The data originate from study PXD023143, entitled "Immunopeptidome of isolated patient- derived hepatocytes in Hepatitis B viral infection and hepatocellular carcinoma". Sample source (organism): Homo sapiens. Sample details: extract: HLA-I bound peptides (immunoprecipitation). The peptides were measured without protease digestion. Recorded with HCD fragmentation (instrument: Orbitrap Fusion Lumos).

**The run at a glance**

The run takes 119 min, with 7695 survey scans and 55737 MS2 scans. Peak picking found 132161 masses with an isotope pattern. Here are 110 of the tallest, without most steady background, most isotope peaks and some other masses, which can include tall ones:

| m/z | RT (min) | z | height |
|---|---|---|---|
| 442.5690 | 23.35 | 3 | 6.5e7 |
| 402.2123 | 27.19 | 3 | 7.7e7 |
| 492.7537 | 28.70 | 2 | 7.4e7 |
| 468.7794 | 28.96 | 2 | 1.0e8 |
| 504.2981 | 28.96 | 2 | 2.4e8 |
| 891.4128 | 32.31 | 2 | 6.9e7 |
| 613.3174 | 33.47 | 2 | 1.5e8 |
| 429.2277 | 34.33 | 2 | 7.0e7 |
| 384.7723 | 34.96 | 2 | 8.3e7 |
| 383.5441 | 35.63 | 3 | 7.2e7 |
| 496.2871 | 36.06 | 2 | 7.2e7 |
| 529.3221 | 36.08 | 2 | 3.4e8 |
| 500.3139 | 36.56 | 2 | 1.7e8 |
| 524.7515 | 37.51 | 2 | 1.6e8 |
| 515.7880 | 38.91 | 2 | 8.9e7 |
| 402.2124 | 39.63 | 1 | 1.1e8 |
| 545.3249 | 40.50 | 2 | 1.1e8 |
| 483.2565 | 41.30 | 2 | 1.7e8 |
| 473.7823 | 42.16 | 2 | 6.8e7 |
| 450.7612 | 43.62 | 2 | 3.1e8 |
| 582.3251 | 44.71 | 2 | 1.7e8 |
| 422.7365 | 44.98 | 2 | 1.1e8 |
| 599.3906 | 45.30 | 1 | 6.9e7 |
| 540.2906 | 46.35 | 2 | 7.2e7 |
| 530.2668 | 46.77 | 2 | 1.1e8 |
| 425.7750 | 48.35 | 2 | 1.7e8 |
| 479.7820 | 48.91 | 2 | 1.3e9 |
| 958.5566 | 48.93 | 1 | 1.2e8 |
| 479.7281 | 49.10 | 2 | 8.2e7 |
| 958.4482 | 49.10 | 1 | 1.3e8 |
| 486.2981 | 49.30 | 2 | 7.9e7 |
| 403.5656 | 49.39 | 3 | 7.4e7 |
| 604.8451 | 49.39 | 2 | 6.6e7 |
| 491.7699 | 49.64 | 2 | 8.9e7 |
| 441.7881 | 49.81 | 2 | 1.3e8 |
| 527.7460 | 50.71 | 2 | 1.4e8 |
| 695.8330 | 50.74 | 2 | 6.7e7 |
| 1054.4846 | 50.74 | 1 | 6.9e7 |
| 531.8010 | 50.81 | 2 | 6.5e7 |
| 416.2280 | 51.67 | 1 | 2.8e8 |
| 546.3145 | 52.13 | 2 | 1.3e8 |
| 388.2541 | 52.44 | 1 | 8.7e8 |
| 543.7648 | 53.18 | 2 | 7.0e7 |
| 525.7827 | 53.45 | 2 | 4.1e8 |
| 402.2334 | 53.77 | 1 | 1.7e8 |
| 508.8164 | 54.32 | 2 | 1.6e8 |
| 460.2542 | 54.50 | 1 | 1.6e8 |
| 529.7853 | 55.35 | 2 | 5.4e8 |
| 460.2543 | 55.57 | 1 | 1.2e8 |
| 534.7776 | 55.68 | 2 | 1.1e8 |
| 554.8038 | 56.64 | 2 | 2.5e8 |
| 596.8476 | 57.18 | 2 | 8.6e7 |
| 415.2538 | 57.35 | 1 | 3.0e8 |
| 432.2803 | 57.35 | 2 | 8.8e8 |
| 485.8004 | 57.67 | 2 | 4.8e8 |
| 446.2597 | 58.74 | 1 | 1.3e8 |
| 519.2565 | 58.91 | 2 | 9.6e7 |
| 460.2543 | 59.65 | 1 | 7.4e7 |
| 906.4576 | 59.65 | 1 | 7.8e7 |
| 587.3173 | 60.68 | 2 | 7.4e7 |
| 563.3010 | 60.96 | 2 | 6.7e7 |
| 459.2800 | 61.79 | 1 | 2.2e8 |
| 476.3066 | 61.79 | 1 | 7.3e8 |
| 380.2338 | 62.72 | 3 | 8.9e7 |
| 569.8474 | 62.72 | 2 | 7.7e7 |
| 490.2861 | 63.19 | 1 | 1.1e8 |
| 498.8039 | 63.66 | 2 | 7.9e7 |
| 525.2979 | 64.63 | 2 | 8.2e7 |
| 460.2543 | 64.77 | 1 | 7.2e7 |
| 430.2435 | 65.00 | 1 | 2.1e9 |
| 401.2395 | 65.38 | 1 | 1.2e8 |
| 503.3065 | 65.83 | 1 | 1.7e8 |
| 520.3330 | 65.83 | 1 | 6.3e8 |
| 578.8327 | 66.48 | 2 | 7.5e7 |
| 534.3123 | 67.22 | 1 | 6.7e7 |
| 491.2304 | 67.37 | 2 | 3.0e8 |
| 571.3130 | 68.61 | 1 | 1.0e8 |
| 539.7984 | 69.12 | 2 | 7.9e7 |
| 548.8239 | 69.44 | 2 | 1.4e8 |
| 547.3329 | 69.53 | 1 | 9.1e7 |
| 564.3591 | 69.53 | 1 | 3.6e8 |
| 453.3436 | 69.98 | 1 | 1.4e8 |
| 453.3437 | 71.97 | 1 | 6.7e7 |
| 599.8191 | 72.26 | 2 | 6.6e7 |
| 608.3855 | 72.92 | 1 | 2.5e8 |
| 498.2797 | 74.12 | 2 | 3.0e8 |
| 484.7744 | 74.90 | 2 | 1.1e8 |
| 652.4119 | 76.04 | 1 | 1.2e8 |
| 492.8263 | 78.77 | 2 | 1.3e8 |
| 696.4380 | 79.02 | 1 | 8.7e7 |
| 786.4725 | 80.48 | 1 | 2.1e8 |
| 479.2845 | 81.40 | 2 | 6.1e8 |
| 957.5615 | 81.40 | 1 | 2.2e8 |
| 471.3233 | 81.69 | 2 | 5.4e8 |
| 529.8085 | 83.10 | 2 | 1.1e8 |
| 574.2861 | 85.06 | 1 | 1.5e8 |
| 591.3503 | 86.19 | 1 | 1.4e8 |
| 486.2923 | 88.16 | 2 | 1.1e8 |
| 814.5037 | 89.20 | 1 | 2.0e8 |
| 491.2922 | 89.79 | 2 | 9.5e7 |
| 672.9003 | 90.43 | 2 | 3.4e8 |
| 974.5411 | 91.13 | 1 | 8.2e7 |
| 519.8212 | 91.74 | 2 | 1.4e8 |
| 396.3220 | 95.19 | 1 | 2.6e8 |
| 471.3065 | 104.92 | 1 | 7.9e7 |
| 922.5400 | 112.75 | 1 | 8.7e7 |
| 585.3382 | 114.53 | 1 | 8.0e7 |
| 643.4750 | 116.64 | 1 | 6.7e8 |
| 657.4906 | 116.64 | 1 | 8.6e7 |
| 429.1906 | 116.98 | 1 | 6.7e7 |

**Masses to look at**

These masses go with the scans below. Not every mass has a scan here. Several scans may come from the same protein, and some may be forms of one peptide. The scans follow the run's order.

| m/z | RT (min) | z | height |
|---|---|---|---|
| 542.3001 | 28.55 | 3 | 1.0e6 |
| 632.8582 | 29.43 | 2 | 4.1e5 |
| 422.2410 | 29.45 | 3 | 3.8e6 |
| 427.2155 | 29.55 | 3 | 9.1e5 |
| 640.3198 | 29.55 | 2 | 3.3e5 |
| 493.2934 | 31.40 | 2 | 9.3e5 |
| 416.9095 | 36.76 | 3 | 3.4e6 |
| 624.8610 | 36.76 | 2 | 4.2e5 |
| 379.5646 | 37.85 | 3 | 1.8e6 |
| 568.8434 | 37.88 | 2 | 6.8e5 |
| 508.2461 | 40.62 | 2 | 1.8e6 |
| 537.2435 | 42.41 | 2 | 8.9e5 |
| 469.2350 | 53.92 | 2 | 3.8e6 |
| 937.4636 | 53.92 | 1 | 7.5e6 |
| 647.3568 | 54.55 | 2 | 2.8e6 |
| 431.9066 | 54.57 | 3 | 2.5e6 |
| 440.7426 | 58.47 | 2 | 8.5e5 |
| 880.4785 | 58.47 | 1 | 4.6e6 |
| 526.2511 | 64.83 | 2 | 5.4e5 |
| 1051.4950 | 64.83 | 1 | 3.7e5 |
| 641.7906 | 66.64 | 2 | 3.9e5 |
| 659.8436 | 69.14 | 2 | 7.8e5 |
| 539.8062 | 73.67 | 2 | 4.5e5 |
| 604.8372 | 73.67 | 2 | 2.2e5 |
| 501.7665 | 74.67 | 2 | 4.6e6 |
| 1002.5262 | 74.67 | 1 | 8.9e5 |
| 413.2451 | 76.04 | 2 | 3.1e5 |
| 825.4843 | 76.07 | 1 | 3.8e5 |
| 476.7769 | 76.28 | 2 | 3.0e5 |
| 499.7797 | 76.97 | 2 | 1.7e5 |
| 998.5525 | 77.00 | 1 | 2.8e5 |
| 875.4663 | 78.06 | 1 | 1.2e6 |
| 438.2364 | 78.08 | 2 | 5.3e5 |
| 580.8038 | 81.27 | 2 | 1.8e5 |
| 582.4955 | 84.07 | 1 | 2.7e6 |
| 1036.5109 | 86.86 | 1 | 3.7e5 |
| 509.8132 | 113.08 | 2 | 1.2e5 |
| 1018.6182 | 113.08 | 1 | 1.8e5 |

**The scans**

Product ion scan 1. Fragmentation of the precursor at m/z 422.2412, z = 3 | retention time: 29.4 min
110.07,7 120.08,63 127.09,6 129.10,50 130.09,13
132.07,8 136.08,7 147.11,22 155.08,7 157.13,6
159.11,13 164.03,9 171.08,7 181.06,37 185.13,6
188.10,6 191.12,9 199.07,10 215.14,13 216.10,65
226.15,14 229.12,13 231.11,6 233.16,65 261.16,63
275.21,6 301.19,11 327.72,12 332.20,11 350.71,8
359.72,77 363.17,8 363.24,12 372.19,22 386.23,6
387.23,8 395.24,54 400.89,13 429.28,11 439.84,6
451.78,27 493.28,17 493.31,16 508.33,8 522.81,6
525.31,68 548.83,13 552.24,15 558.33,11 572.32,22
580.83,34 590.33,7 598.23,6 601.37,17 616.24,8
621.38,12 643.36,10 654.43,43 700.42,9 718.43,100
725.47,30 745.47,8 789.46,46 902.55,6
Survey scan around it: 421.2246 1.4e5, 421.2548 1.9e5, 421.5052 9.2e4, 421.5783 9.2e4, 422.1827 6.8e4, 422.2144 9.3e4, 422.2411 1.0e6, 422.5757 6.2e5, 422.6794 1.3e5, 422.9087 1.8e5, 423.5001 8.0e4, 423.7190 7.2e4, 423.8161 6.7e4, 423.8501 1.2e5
Likeliest peptide: SQFLAPKAM[Oxidation]KK (0.99)
From: START domain-containing protein 10 (STARD10, Q9Y365)
Interpreted peaks: 120.08: imm(F), 129.10: y1-H2O, 130.09: y1-NH3, 147.11: y1, 157.13: internal LA-CO, 185.13: internal LA, 188.10: a2, 199.07: b2-NH3, 216.10: b2, 226.15: internal PK, 233.16: internal FL-CO, 261.16: internal FL, 275.21: y2, 327.72: y6-CH4SO^2, 332.20: internal FLA, 359.72: y6^2, 363.17: b3, 363.24: y7-CH4SO^2, 395.24: y7^2, 429.28: y4-CH4SO, 451.78: y8^2, 493.28: y4, 493.31: y9-CH4SO^2, 525.31: y9^2, 572.32: internal PKAM[Oxidation]K, 580.83: y10-NH3^2, 621.38: y5, 654.43: y6-CH4SO, 718.43: y6, 725.47: y7-CH4SO, 789.46: y7, 902.55: y8

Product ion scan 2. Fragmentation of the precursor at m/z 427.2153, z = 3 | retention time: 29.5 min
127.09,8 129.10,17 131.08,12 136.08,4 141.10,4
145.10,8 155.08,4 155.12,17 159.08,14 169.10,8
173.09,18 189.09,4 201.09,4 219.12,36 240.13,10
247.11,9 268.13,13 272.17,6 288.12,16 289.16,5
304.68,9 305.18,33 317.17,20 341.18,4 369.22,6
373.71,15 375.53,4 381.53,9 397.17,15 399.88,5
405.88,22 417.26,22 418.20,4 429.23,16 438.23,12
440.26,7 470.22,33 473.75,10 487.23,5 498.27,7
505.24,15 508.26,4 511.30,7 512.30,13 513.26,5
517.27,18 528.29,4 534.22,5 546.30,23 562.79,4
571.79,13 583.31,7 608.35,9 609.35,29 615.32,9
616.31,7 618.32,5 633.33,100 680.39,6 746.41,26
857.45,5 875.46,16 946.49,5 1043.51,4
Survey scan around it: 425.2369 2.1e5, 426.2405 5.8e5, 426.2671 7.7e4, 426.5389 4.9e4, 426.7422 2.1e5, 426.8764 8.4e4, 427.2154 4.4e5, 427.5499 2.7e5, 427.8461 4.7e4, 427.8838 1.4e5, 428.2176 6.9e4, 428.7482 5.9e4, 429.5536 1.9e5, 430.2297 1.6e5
Likeliest peptide: M[Oxidation]VSAEISENRK (0.99)
From: Splicing regulator SDE2 (SDE2, Q6IQ49)
Interpreted peaks: 129.10: y1-H2O, 131.08: internal SA-CO, 159.08: internal SA, 173.09: internal AE-CO, 201.09: internal AE, 219.12: a2, 247.11: b2, 288.12: internal SAE, 317.17: y5^2, 341.18: b4-CH4SO, 373.71: y6^2, 405.88: p-CH4SO^3, 417.26: y3, 429.23: y7-H2O^2, 438.23: y7^2, 470.22: b5-CH4SO, 473.75: y8^2, 487.23: internal SENR, 508.26: y9-H2O^2, 517.27: y9^2, 528.29: y4-H2O, 534.22: b5, 546.30: y4, 583.31: b6-CH4SO, 615.32: y5-H2O, 616.31: y5-NH3, 633.33: y5, 746.41: y6, 857.45: y7-H2O, 875.46: y7, 946.49: y8

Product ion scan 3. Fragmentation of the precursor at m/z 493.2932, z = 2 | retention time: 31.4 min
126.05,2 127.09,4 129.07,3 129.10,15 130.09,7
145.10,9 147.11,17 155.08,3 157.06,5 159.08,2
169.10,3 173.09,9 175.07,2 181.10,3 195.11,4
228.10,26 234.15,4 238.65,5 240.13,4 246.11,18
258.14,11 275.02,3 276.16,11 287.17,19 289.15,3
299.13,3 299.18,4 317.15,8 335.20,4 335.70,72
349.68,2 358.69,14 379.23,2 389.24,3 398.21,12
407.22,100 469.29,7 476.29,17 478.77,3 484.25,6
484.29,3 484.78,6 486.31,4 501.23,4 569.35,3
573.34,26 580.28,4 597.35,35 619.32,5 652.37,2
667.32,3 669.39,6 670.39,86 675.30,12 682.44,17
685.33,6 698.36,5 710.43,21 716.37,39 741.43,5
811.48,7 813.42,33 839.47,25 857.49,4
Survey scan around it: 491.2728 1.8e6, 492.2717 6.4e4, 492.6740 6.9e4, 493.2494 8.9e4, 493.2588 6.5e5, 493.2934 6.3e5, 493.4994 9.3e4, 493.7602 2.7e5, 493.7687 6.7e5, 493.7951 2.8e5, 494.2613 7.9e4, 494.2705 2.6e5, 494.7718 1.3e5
Likeliest peptide: ARIQQIEK (0.30); alternatively RALGAQIEK (0.20); alternatively NRVVQIEK (0.15)
Interpreted peaks (top candidate): 129.10: y1-H2O, 130.09: y1-NH3, 147.11: y1, 258.14: y2-H2O, 276.16: y2, 299.18: b5^2, 389.24: y3, 469.29: b4, 484.29: p-H2O^2, 484.78: p-NH3^2, 569.35: a5, 597.35: b5, 682.44: a6, 710.43: b6, 811.48: a7, 839.47: b7

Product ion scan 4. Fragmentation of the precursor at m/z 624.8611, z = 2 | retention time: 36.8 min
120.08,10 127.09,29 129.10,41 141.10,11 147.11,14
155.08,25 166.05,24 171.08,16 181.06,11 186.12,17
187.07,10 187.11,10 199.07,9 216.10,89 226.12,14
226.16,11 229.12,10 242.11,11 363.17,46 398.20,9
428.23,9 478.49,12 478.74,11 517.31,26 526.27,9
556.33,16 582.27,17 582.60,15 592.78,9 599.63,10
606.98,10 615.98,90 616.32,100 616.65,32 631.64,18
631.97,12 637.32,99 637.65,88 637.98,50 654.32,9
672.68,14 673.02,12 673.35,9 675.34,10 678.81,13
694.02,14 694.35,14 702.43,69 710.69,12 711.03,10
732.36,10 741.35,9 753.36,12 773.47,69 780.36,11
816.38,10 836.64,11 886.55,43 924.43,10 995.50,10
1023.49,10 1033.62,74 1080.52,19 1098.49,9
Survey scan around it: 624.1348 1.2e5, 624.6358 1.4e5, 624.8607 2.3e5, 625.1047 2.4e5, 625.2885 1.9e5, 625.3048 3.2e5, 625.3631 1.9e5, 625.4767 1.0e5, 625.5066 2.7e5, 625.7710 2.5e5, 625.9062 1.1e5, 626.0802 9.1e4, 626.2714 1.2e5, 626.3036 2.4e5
Relative to scan 1, this peptide measures about 15.99 Da lighter. Shared peaks include that scan's b2, b3 and y1. Shifted by that mass, divided by the ion's charge: scan 1's y6 to 702.43, y7 to 773.47, y8 to 886.55, y9^2 to 517.31.
Likeliest peptide: SQFLAPKAMKK (0.99)
From: START domain-containing protein 10 (STARD10, Q9Y365)
Interpreted peaks: 120.08: imm(F), 129.10: y1-H2O, 147.11: y1, 199.07: b2-NH3, 216.10: b2, 363.17: b3, 428.23: internal PKAM, 517.31: y9^2, 556.33: internal PKAMK, 702.43: y6, 773.47: y7, 886.55: y8, 1033.62: y9

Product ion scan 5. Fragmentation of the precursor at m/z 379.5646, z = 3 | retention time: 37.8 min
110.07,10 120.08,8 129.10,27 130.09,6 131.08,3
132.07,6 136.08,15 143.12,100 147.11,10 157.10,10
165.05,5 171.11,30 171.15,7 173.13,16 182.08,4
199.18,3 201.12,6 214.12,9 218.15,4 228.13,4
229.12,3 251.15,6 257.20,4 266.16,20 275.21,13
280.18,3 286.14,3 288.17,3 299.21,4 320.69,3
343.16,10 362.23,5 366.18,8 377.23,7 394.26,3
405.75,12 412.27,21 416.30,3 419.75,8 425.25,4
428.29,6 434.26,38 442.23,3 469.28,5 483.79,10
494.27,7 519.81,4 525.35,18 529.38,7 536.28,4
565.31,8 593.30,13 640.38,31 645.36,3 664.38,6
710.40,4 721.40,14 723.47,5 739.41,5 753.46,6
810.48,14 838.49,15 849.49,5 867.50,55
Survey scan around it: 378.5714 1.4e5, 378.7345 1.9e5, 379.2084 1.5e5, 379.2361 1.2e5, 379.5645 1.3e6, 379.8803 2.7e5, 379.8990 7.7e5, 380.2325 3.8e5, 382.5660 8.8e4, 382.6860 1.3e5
Likeliest peptide: AVVGGLDIHKK (0.99)
From: Calcineurin subunit B type 1 (PPP3R1, P63098)
Interpreted peaks: 110.07: imm(H), 129.10: y1-H2O, 130.09: y1-NH3, 143.12: a2, 147.11: y1, 157.10: internal VG, 171.11: b2, 201.12: internal LD-CO, 214.12: internal VGG, 228.13: internal GGL, 229.12: internal LD, 251.15: internal IH, 257.20: y2-H2O, 266.16: internal HK, 275.21: y2, 286.14: internal GLD, 320.69: y5^2, 343.16: internal GGLD, 366.18: internal DIH, 377.23: y6^2, 394.26: y3-H2O, 405.75: y7^2, 412.27: y3, 425.25: y8-H2O^2, 434.26: y8^2, 483.79: y9^2, 494.27: internal DIHK, 525.35: y4, 640.38: y5, 753.46: y6, 810.48: y7, 849.49: y8-H2O, 867.50: y8

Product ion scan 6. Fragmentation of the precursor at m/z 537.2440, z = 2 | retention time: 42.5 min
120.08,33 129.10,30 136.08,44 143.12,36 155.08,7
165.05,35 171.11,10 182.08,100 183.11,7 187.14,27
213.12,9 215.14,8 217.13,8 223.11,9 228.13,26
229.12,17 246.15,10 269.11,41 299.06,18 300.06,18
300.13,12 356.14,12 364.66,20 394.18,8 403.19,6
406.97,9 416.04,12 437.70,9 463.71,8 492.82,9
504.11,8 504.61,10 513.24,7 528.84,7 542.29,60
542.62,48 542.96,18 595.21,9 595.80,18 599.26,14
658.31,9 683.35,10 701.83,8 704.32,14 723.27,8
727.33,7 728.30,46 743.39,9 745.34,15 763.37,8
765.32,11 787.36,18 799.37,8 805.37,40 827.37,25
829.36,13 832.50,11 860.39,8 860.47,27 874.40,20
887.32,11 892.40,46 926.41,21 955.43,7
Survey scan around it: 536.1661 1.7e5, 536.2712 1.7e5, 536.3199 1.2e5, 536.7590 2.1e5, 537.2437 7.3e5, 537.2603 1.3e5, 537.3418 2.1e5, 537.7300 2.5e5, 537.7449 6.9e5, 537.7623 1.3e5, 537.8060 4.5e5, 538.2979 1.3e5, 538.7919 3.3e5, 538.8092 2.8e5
Likeliest peptide: FPKESDTSY (0.99)
From: C-reactive protein (CRP, P02741)
Interpreted peaks: 120.08: imm(F), 136.08: imm(Y), 182.08: y1, 217.13: a2, 269.11: y2, 394.18: b7-H2O^2, 403.19: b7^2, 437.70: b8-H2O^2, 463.71: y8^2, 658.31: internal PKESDT, 704.32: b6, 787.36: b7-H2O, 805.37: b7, 829.36: y7, 874.40: b8-H2O, 892.40: b8, 926.41: y8

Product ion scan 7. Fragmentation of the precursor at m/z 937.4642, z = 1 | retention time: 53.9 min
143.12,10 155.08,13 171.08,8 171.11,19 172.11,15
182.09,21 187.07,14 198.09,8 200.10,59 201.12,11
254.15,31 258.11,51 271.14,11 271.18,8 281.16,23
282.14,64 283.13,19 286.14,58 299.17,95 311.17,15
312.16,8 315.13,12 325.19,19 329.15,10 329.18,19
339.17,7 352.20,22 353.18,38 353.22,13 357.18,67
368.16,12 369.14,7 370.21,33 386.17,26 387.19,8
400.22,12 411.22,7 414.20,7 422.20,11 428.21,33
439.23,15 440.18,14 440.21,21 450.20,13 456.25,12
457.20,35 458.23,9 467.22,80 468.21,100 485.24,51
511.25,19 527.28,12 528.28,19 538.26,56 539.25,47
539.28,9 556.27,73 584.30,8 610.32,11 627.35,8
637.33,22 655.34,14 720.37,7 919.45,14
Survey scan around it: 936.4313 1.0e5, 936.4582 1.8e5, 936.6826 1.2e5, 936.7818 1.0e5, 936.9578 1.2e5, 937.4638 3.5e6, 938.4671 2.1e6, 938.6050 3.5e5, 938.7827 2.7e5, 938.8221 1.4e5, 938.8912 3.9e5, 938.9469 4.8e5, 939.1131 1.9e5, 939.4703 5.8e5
Likeliest peptide: QAVADAVTY (0.99)
From: Proteasome subunit beta type-6 (PSMB6, P28072)
Interpreted peaks: 143.12: internal AV-CO, 171.11: internal AV, 172.11: a2, 187.07: internal AD, 200.10: b2, 201.12: internal VT, 258.11: internal ADA, 271.18: a3, 283.13: y2, 286.14: internal VAD, 299.17: b3, 352.20: b4-H2O, 353.18: b4-NH3, 357.18: internal AVAD, 370.21: b4, 387.19: internal DAVT, 467.22: b5-H2O, 468.21: b5-NH3, 485.24: b5, 528.28: a6, 538.26: b6-H2O, 539.25: b6-NH3, 556.27: b6, 627.35: a7, 637.33: b7-H2O, 655.34: b7, 919.45: p-H2O

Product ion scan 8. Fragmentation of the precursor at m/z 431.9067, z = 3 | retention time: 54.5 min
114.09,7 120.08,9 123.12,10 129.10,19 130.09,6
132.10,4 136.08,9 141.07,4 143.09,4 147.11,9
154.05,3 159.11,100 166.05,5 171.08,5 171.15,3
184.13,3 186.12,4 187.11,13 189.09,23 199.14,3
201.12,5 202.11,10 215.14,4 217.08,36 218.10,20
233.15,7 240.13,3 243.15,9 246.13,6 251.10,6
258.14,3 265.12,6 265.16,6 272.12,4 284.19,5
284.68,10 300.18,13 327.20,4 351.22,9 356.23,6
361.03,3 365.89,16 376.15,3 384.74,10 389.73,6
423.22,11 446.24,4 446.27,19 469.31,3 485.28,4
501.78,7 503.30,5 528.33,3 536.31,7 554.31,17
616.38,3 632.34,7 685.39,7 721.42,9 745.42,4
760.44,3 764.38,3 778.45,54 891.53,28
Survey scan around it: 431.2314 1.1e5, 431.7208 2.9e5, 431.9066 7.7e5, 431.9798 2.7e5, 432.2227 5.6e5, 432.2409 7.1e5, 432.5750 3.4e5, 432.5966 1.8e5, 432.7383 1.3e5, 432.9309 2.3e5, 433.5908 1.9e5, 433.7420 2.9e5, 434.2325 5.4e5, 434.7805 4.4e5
Likeliest peptide: SVSEIGGKIFEK (0.99)
From: Protein sel-1 homolog 3 (SEL1L3, Q68CR1)
Interpreted peaks: 120.08: imm(F), 129.10: y1-H2O, 130.09: y1-NH3, 147.11: y1, 159.11: a2, 186.12: internal GK, 187.11: b2, 189.09: internal SE-CO, 217.08: internal SE, 243.15: internal GGK, 258.14: y2-H2O, 356.23: internal IGGK, 389.73: y7^2, 423.22: y3, 446.27: y8^2, 501.78: y9-H2O^2, 536.31: y4, 554.31: y10^2, 721.42: y6, 760.44: y7-H2O, 778.45: y7, 891.53: y8

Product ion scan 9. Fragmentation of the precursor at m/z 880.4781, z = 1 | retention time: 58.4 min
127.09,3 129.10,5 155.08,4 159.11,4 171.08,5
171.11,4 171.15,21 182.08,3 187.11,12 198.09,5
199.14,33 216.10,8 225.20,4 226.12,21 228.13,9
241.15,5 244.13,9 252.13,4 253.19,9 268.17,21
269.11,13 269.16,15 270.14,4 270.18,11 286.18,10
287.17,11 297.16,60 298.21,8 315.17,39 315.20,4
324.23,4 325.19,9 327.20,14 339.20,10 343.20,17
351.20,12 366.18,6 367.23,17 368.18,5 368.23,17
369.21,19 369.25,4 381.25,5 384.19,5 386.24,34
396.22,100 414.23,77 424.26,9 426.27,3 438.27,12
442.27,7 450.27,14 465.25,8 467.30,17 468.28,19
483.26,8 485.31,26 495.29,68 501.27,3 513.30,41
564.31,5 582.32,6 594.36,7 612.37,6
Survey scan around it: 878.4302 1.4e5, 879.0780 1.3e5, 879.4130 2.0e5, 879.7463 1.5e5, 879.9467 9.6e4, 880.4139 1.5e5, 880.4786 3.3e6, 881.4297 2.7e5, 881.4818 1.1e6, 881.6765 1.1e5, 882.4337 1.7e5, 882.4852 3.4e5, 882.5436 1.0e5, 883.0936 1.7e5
Likeliest peptide: VVAGSVVSY (0.99)
From: Transmembrane protein 141 (TMEM141, Q96I45)
Interpreted peaks: 159.11: internal SV-CO, 171.11: internal VA, 171.15: a2, 182.08: y1, 187.11: internal SV, 198.09: internal AGS-H2O, 199.14: b2, 216.10: internal AGS, 226.12: internal GSV-H2O, 228.13: internal VAG, 244.13: internal GSV, 268.17: internal SVV-H2O, 269.11: y2, 270.18: b3, 286.18: internal SVV, 315.17: internal VAGS, 327.20: b4, 343.20: internal GSVV, 368.18: y3, 386.24: a5, 396.22: b5-H2O, 414.23: b5, 485.31: a6, 495.29: b6-H2O, 513.30: b6, 594.36: b7-H2O, 612.37: b7

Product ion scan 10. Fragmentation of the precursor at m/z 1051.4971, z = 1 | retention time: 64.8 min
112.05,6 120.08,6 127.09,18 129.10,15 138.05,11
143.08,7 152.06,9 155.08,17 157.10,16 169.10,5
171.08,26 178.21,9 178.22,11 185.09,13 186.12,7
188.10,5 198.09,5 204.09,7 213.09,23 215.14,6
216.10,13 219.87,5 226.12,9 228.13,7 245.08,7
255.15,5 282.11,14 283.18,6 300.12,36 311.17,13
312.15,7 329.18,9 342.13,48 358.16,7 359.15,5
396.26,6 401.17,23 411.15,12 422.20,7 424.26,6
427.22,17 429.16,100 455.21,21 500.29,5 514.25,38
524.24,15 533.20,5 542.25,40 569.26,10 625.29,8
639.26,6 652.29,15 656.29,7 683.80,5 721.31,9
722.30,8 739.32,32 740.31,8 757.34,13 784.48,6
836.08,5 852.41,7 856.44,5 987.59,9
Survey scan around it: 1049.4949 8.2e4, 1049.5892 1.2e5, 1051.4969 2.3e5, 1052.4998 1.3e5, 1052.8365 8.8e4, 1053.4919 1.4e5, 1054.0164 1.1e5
Likeliest peptide: SPDEINTIY (0.99)
From: C-reactive protein (CRP, P02741)
Interpreted peaks: 157.10: a2, 185.09: b2, 300.12: b3, 311.17: internal INT-H2O, 329.18: internal INT, 342.13: internal PDE, 358.16: internal DEI, 401.17: a4, 411.15: b4-H2O, 429.16: b4, 455.21: internal PDEI, 514.25: a5, 524.24: b5-H2O, 542.25: b5, 569.26: internal PDEIN, 639.26: b6-NH3, 656.29: b6, 739.32: b7-H2O, 740.31: b7-NH3, 757.34: b7, 852.41: b8-H2O

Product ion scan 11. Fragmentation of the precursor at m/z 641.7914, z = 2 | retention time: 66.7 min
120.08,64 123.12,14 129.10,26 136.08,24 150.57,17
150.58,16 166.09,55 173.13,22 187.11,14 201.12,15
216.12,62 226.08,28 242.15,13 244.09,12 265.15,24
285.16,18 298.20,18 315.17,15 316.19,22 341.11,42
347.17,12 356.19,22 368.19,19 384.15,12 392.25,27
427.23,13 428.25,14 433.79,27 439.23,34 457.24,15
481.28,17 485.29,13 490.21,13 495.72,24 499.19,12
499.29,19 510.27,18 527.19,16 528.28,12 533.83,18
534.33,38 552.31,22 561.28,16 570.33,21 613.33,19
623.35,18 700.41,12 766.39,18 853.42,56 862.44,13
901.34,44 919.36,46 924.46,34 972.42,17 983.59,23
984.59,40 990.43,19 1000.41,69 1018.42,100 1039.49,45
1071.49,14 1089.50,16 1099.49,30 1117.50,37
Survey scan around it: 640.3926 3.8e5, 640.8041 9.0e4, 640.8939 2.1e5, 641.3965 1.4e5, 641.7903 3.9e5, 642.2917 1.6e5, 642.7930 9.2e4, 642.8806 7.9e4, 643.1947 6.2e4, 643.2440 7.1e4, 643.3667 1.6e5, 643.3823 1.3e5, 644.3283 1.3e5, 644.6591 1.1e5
Likeliest peptide: ENDASMRDVVF (0.99)
From: Cytochrome b-c1 complex subunit 1, mitochondrial (UQCRC1, P31930)
Interpreted peaks: 120.08: imm(F), 166.09: y1, 226.08: b2-H2O, 244.09: b2, 265.15: y2, 341.11: b3-H2O, 490.21: internal SMRD, 766.39: y6, 853.42: y7, 901.34: b8-H2O, 919.36: b8, 924.46: y8, 990.43: a9, 1000.41: b9-H2O, 1018.42: b9, 1039.49: y9, 1089.50: a10, 1099.49: b10-H2O, 1117.50: b10

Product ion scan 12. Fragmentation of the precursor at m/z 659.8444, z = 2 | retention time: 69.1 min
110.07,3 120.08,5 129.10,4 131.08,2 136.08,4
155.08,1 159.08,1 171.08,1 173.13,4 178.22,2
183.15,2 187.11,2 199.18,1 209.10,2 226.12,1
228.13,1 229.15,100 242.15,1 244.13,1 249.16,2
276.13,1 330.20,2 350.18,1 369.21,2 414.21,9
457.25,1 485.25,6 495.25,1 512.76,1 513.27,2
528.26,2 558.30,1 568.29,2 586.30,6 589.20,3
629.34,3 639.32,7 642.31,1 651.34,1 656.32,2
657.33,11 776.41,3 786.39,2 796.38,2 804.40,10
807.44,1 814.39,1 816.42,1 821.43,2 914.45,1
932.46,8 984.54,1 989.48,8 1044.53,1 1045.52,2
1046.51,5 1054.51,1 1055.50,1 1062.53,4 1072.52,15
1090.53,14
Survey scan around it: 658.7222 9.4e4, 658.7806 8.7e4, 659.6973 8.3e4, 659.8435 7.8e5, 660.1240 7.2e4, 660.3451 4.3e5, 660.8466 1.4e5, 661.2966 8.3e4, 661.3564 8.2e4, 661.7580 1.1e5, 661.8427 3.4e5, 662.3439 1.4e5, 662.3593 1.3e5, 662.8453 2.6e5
Likeliest peptide: YLHATAFQGTPL (0.99)
From: Cytochrome b-c1 complex subunit 1, mitochondrial (UQCRC1, P31930)
Interpreted peaks: 110.07: imm(H), 120.08: imm(F), 131.08: internal GT-CO, 136.08: imm(Y), 159.08: internal GT, 209.10: internal HA, 226.12: internal ATA-H2O, 229.15: y2, 244.13: internal ATA, 249.16: a2, 276.13: internal FQ, 330.20: y3, 369.21: y4-H2O, 414.21: b3, 457.25: a4, 485.25: b4, 495.25: b9^2, 512.76: y10-H2O^2, 558.30: a5, 568.29: b5-H2O, 586.30: b5, 629.34: a6, 639.32: b6-H2O, 657.33: b6, 776.41: a7, 786.39: b7-H2O, 804.40: b7, 816.42: y8-H2O, 914.45: b8-H2O, 932.46: b8, 989.48: b9, 1062.53: a10, 1072.52: b10-H2O, 1090.53: b10

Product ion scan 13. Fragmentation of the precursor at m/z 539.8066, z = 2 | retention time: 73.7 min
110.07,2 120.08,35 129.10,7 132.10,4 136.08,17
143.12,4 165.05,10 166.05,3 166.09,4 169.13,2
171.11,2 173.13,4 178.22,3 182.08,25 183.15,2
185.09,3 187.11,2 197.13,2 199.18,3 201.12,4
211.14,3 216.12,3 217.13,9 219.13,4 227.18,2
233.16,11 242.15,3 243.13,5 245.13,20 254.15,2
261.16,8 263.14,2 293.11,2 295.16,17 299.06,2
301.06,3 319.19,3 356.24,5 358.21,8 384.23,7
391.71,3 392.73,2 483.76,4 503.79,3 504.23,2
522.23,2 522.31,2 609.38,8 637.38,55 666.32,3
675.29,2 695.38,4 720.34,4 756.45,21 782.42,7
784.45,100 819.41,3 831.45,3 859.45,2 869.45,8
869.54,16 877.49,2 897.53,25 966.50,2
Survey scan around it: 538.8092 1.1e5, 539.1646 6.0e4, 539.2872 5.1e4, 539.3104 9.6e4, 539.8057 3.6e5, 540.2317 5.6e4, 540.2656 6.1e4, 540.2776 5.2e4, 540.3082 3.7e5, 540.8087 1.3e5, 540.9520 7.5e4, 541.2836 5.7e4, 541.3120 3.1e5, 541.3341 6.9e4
Likeliest peptide: RQVPGVFLY (0.98)
From: CST complex subunit STN1 (STN1, Q9H668)
Interpreted peaks: 120.08: imm(F), 136.08: imm(Y), 169.13: internal VP-CO, 182.08: y1, 197.13: internal VP, 233.16: internal FL-CO, 254.15: internal VPG, 261.16: internal FL, 295.16: y2, 319.19: b6^2, 356.24: a3, 384.23: b3, 392.73: b7^2, 609.38: a6, 637.38: b6, 695.38: y6, 756.45: a7, 784.45: b7, 869.54: a8, 897.53: b8

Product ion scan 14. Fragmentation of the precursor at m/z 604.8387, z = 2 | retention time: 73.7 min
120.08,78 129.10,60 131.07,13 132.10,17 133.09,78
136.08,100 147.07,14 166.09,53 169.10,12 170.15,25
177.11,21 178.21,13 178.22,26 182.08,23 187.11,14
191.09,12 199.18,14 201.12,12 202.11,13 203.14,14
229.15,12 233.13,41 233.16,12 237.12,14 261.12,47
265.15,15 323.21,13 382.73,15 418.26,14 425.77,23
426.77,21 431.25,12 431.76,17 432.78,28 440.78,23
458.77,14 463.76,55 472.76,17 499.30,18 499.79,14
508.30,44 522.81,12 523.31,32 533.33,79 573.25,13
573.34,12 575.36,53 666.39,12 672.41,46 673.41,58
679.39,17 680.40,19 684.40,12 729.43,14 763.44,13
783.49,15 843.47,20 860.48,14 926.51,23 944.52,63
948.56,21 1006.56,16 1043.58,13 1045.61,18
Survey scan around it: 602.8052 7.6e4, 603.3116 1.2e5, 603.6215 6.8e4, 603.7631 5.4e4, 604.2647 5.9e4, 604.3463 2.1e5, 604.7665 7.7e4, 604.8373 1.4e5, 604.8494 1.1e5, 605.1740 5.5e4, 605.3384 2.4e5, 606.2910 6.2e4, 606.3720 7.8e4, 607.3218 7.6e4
Likeliest peptide: YPALKGVNTVF (0.99)
From: Sterol-4-alpha-carboxylate 3-dehydrogenase, decarboxylating (NSDHL, Q15738)
Interpreted peaks: 120.08: imm(F), 136.08: imm(Y), 166.09: y1, 233.13: a2, 261.12: b2, 265.15: y2, 463.76: b9-H2O^2, 472.76: b9^2, 573.34: b5, 729.43: b7, 843.47: b8, 860.48: y8-NH3, 926.51: b9-H2O, 944.52: b9, 1043.58: b10, 1045.61: y10

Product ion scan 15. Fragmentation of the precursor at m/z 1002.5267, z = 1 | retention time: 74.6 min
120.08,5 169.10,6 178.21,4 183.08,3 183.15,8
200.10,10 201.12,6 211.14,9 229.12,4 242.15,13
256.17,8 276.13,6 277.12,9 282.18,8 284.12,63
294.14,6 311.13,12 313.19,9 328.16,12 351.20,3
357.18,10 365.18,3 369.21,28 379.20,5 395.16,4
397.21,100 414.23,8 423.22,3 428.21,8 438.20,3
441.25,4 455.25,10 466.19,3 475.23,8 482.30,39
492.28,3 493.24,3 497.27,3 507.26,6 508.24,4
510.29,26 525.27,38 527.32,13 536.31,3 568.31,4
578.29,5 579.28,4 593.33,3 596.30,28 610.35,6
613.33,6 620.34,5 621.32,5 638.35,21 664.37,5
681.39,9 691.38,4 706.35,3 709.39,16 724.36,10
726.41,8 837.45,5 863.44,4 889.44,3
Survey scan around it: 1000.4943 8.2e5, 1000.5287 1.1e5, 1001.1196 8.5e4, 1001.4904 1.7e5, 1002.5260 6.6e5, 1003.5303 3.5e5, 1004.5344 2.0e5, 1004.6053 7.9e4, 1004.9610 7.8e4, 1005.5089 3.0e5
Likeliest peptide: LPADIQAQF (0.99)
From: Sorting nexin-8 (SNX8, Q9Y5X2)
Interpreted peaks: 120.08: imm(F), 183.15: a2, 211.14: b2, 276.13: y2-H2O, 282.18: b3, 284.12: internal PAD, 294.14: y2, 313.19: internal IQA, 328.16: internal QAQ, 357.18: internal DIQ, 365.18: y3, 369.21: a4, 379.20: b4-H2O, 397.21: b4, 428.21: internal ADIQ, 441.25: internal IQAQ, 475.23: y4-H2O, 482.30: a5, 492.28: b5-H2O, 493.24: y4, 510.29: b5, 525.27: internal PADIQ, 596.30: internal PADIQA, 610.35: a6, 620.34: b6-H2O, 621.32: b6-NH3, 638.35: b6, 681.39: a7, 691.38: b7-H2O, 709.39: b7, 837.45: b8, 889.44: y8

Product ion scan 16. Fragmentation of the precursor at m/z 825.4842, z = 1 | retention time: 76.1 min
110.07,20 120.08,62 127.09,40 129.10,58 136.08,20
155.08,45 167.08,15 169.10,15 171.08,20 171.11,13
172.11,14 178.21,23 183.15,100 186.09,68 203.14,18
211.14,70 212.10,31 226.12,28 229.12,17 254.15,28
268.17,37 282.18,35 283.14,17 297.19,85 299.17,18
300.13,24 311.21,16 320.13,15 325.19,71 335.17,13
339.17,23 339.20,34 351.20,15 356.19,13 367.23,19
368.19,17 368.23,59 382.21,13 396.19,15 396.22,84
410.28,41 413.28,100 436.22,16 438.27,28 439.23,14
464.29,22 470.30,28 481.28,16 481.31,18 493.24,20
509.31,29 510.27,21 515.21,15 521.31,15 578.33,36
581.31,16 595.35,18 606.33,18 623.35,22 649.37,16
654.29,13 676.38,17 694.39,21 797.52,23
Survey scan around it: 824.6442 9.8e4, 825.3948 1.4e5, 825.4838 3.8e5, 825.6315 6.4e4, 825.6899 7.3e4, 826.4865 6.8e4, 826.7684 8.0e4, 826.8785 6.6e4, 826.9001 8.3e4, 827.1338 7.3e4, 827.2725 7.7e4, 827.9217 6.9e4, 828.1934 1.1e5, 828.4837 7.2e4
Likeliest peptide: GQIGGPIAL (0.99)
From: Ubinuclein-1 (UBN1, Q9NPG3)
Interpreted peaks: 186.09: b2, 203.14: y2, 212.10: internal GGP, 268.17: internal GPI, 282.18: internal PIA, 299.17: b3, 325.19: internal IGGP, 339.17: b4-NH3, 339.20: internal GPIA, 356.19: b4, 396.19: b5-NH3, 413.28: y4, 470.30: y5, 493.24: b6-NH3, 510.27: b6, 595.35: a7, 606.33: b7-NH3, 623.35: b7, 676.38: b8-H2O, 694.39: b8

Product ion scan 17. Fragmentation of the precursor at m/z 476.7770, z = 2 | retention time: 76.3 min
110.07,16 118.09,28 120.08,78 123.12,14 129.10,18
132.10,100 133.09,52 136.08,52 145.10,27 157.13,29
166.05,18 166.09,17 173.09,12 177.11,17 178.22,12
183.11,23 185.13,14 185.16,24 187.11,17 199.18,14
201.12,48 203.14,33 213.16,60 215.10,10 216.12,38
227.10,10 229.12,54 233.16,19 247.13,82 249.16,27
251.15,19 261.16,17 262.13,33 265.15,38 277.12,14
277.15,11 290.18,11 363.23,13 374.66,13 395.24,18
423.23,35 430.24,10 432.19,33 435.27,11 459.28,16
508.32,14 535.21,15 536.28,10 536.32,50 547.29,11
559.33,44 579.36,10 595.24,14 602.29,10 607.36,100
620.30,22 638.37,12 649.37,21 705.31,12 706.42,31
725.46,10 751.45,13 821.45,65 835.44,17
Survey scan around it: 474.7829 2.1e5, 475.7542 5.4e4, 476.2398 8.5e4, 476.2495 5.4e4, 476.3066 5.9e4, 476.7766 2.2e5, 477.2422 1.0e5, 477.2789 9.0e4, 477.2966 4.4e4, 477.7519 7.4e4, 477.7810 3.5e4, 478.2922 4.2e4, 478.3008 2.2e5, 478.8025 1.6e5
Likeliest peptide: TALHLAVDL (0.95)
From: NF-kappa-B inhibitor alpha (NFKBIA, P25963)
Interpreted peaks: 110.07: imm(H), 132.10: y1, 145.10: a2, 173.09: b2, 229.12: y2-H2O, 247.13: y2, 395.24: a4, 423.23: b4, 435.27: internal ALHL, 508.32: a5, 536.32: b5, 579.36: a6, 607.36: b6, 649.37: y6-H2O, 706.42: b7, 821.45: b8

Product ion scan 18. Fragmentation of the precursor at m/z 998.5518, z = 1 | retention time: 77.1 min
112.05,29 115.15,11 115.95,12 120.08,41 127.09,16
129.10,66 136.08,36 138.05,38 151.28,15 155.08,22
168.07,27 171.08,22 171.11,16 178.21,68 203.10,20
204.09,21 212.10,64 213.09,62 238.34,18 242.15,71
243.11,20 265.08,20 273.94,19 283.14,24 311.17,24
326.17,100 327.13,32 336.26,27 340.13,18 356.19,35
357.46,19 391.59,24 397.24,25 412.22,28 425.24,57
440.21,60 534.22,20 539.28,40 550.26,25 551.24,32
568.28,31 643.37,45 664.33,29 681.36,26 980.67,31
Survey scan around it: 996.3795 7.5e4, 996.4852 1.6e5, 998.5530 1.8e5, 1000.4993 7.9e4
Likeliest peptide: LQNPDLVSL (0.98)
From: NF-kappa-B inhibitor alpha (NFKBIA, P25963)
Interpreted peaks: 242.15: b2, 356.19: b3, 550.26: b5-H2O, 551.24: b5-NH3, 568.28: b5, 643.37: y6, 664.33: b6-NH3, 681.36: b6

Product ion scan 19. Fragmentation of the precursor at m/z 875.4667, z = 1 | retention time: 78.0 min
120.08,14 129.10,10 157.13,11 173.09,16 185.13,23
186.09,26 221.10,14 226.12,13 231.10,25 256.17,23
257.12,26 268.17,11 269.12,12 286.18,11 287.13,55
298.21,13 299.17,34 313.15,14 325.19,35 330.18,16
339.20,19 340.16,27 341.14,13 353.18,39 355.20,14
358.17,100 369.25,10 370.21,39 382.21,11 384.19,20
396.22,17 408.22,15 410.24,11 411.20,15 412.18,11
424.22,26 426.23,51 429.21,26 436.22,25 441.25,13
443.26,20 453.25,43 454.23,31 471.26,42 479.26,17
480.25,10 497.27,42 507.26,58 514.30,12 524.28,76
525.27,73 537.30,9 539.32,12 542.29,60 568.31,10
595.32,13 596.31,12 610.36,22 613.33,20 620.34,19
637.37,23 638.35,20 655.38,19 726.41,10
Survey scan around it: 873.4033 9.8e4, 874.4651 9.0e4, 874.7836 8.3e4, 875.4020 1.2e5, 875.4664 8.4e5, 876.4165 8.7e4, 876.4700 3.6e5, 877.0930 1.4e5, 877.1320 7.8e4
Likeliest peptide: TANALALAM (0.99)
From: Proteasome subunit beta type-6 (PSMB6, P28072)
Interpreted peaks: 173.09: b2, 221.10: y2, 256.17: internal ALA, 257.12: internal ANA, 287.13: b3, 298.21: internal LAL, 299.17: internal NAL, 330.18: a4, 340.16: b4-H2O, 341.14: b4-NH3, 358.17: b4, 369.25: internal ALAL, 370.21: internal ANAL, 443.26: a5, 453.25: b5-H2O, 454.23: b5-NH3, 471.26: b5, 514.30: a6, 524.28: b6-H2O, 525.27: b6-NH3, 542.29: b6, 637.37: b7-H2O, 638.35: b7-NH3, 655.38: b7, 726.41: b8

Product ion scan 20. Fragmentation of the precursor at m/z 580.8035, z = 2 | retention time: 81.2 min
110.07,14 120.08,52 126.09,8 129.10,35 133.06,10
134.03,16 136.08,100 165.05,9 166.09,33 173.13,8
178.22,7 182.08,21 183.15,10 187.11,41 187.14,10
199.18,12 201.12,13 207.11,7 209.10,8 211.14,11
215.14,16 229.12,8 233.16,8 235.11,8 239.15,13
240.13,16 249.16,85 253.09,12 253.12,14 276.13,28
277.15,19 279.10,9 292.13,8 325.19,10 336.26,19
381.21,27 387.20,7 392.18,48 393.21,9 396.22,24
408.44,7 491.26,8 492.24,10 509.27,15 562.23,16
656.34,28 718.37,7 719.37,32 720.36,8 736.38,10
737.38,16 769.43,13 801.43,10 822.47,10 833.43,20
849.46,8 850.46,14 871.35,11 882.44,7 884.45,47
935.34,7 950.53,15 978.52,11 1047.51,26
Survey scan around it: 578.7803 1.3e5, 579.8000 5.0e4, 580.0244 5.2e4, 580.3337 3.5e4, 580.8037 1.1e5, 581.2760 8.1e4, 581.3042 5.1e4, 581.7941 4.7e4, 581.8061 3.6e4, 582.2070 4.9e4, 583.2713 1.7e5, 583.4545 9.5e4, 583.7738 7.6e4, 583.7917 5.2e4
Likeliest peptide: IYDLFQKSF (0.99)
From: SWI/SNF-related matrix-associated actin-dependent regulator of chromatin subfamily A-like protein 1 (SMARCAL1, Q9NZC9)
Interpreted peaks: 120.08: imm(F), 136.08: imm(Y), 166.09: y1, 201.12: internal DL-CO, 229.12: internal DL, 235.11: y2-H2O, 249.16: a2, 253.12: y2, 276.13: internal FQ, 277.15: b2, 279.10: internal YD, 381.21: y3, 392.18: b3, 491.26: y4-H2O, 492.24: y4-NH3, 509.27: y4, 656.34: y5, 769.43: y6, 884.45: y7, 1047.51: y8

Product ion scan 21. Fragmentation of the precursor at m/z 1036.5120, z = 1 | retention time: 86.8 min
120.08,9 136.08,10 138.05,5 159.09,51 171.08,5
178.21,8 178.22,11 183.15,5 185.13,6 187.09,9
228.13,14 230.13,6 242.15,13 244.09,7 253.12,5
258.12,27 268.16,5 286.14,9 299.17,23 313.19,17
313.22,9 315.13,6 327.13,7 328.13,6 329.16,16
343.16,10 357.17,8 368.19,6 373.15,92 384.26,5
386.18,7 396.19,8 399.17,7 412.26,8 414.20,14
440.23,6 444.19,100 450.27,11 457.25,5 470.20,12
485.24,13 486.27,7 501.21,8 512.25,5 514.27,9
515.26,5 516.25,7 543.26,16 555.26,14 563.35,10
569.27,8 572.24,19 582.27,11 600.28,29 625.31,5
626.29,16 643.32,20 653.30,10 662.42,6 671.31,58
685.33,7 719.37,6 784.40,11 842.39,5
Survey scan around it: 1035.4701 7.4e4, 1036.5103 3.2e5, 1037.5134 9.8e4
Likeliest peptide: DAWAVGAIAY (0.99)
From: Serine/threonine-protein kinase PINK1, mitochondrial (PINK1, Q9BXM7)
Interpreted peaks: 136.08: imm(Y), 159.09: imm(W), 185.13: internal AI, 228.13: internal AVG, 230.13: internal AW-CO, 242.15: internal GAI, 253.12: y2, 258.12: internal AW, 299.17: internal AVGA, 313.19: internal GAIA, 329.16: internal AWA, 373.15: b3, 444.19: b4, 515.26: a5, 543.26: b5, 582.27: b6-H2O, 600.28: b6, 643.32: a7, 653.30: b7-H2O, 671.31: b7, 784.40: b8

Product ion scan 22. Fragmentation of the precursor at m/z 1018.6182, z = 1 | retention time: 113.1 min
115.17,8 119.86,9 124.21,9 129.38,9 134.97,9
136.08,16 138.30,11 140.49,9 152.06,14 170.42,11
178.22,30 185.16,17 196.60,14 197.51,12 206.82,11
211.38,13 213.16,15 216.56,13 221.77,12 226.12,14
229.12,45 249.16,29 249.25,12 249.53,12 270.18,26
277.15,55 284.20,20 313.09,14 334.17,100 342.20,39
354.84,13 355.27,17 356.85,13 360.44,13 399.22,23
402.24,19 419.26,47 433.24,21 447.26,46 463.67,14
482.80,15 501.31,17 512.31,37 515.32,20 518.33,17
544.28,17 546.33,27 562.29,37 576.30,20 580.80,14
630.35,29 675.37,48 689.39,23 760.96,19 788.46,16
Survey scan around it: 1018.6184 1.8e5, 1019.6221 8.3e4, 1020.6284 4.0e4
Likeliest peptide: YLGIVELLV (0.98)
From: NF-kappa-B inhibitor alpha (NFKBIA, P25963)
Interpreted peaks: 136.08: imm(Y), 213.16: y2-H2O, 249.16: a2, 270.18: internal GIV, 277.15: b2, 284.20: internal LGI, 334.17: b3, 342.20: internal IVE, 399.22: internal GIVE, 419.26: a4, 447.26: b4, 518.33: a5, 546.33: b5, 675.37: b6, 788.46: b7

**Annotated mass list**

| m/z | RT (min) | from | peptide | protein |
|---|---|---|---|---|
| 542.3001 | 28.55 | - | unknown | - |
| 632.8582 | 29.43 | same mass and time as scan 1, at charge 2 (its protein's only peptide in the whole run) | SQFLAPKAM[Oxidation]KK | STARD10 (rests on one peptide) |
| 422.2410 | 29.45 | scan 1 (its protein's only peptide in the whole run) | SQFLAPKAM[Oxidation]KK | STARD10 (rests on one peptide) |
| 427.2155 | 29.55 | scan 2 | M[Oxidation]VSAEISENRK | SDE2 |
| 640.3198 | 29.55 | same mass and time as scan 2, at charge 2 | M[Oxidation]VSAEISENRK | SDE2 |
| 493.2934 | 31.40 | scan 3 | ARIQQIEK (only a guess) | - |
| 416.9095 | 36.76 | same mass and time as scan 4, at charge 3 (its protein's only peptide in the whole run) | SQFLAPKAMKK | STARD10 (rests on one peptide) |
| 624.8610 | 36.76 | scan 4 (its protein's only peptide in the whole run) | SQFLAPKAMKK | STARD10 (rests on one peptide) |
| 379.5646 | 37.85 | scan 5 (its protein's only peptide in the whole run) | AVVGGLDIHKK | PPP3R1 (rests on one peptide) |
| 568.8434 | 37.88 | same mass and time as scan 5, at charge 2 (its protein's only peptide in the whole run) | AVVGGLDIHKK | PPP3R1 (rests on one peptide) |
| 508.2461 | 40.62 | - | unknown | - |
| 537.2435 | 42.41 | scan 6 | FPKESDTSY | CRP |
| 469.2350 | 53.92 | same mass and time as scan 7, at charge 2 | QAVADAVTY | PSMB6 |
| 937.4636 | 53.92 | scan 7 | QAVADAVTY | PSMB6 |
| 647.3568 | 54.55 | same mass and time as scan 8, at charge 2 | SVSEIGGKIFEK | SEL1L3 |
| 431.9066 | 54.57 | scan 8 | SVSEIGGKIFEK | SEL1L3 |
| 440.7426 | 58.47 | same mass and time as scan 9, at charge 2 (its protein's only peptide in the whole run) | VVAGSVVSY | TMEM141 (rests on one peptide) |
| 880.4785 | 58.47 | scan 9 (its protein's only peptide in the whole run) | VVAGSVVSY | TMEM141 (rests on one peptide) |
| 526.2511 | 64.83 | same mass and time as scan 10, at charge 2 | SPDEINTIY | CRP |
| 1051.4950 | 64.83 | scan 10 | SPDEINTIY | CRP |
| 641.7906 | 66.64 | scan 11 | ENDASMRDVVF | UQCRC1 |
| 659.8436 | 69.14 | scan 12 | YLHATAFQGTPL | UQCRC1 |
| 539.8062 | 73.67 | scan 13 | RQVPGVFLY | STN1 |
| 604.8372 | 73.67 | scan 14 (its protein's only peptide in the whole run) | YPALKGVNTVF | NSDHL (rests on one peptide) |
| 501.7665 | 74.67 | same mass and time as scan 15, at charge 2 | LPADIQAQF | SNX8 |
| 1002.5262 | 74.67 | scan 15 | LPADIQAQF | SNX8 |
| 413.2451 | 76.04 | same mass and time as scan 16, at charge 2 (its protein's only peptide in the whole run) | GQIGGPIAL | UBN1 (rests on one peptide) |
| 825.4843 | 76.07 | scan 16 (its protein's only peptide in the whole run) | GQIGGPIAL | UBN1 (rests on one peptide) |
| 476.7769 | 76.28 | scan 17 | TALHLAVDL | NFKBIA |
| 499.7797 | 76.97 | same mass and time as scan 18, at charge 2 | LQNPDLVSL | NFKBIA |
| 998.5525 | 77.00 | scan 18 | LQNPDLVSL | NFKBIA |
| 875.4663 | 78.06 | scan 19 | TANALALAM | PSMB6 |
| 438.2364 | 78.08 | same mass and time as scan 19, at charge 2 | TANALALAM | PSMB6 |
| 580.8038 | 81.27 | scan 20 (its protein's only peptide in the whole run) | IYDLFQKSF | SMARCAL1 (rests on one peptide) |
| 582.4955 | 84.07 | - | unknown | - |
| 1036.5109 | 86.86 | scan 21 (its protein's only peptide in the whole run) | DAWAVGAIAY | PINK1 (rests on one peptide) |
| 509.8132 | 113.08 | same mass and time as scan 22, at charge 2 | YLGIVELLV | NFKBIA |
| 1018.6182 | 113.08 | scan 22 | YLGIVELLV | NFKBIA |

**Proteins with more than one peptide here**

- Scans 6 and 10: 2 peptides of C-reactive protein (CRP, P02741). These scans cover residues 29-37 and 185-193 of its 224 residues.
- Scans 7 and 19: 2 peptides of Proteasome subunit beta type-6 (PSMB6, P28072). These scans cover residues 87-95 and 190-198 of its 239 residues.
- Scans 11 and 12: 2 peptides of Cytochrome b-c1 complex subunit 1, mitochondrial (UQCRC1, P31930). These scans cover residues 174-184 and 186-197 of its 480 residues.
- Scans 17, 18 and 22: 3 peptides of NF-kappa-B inhibitor alpha (NFKBIA, P25963). These scans cover residues 195-203 and 219-235 of its 317 residues.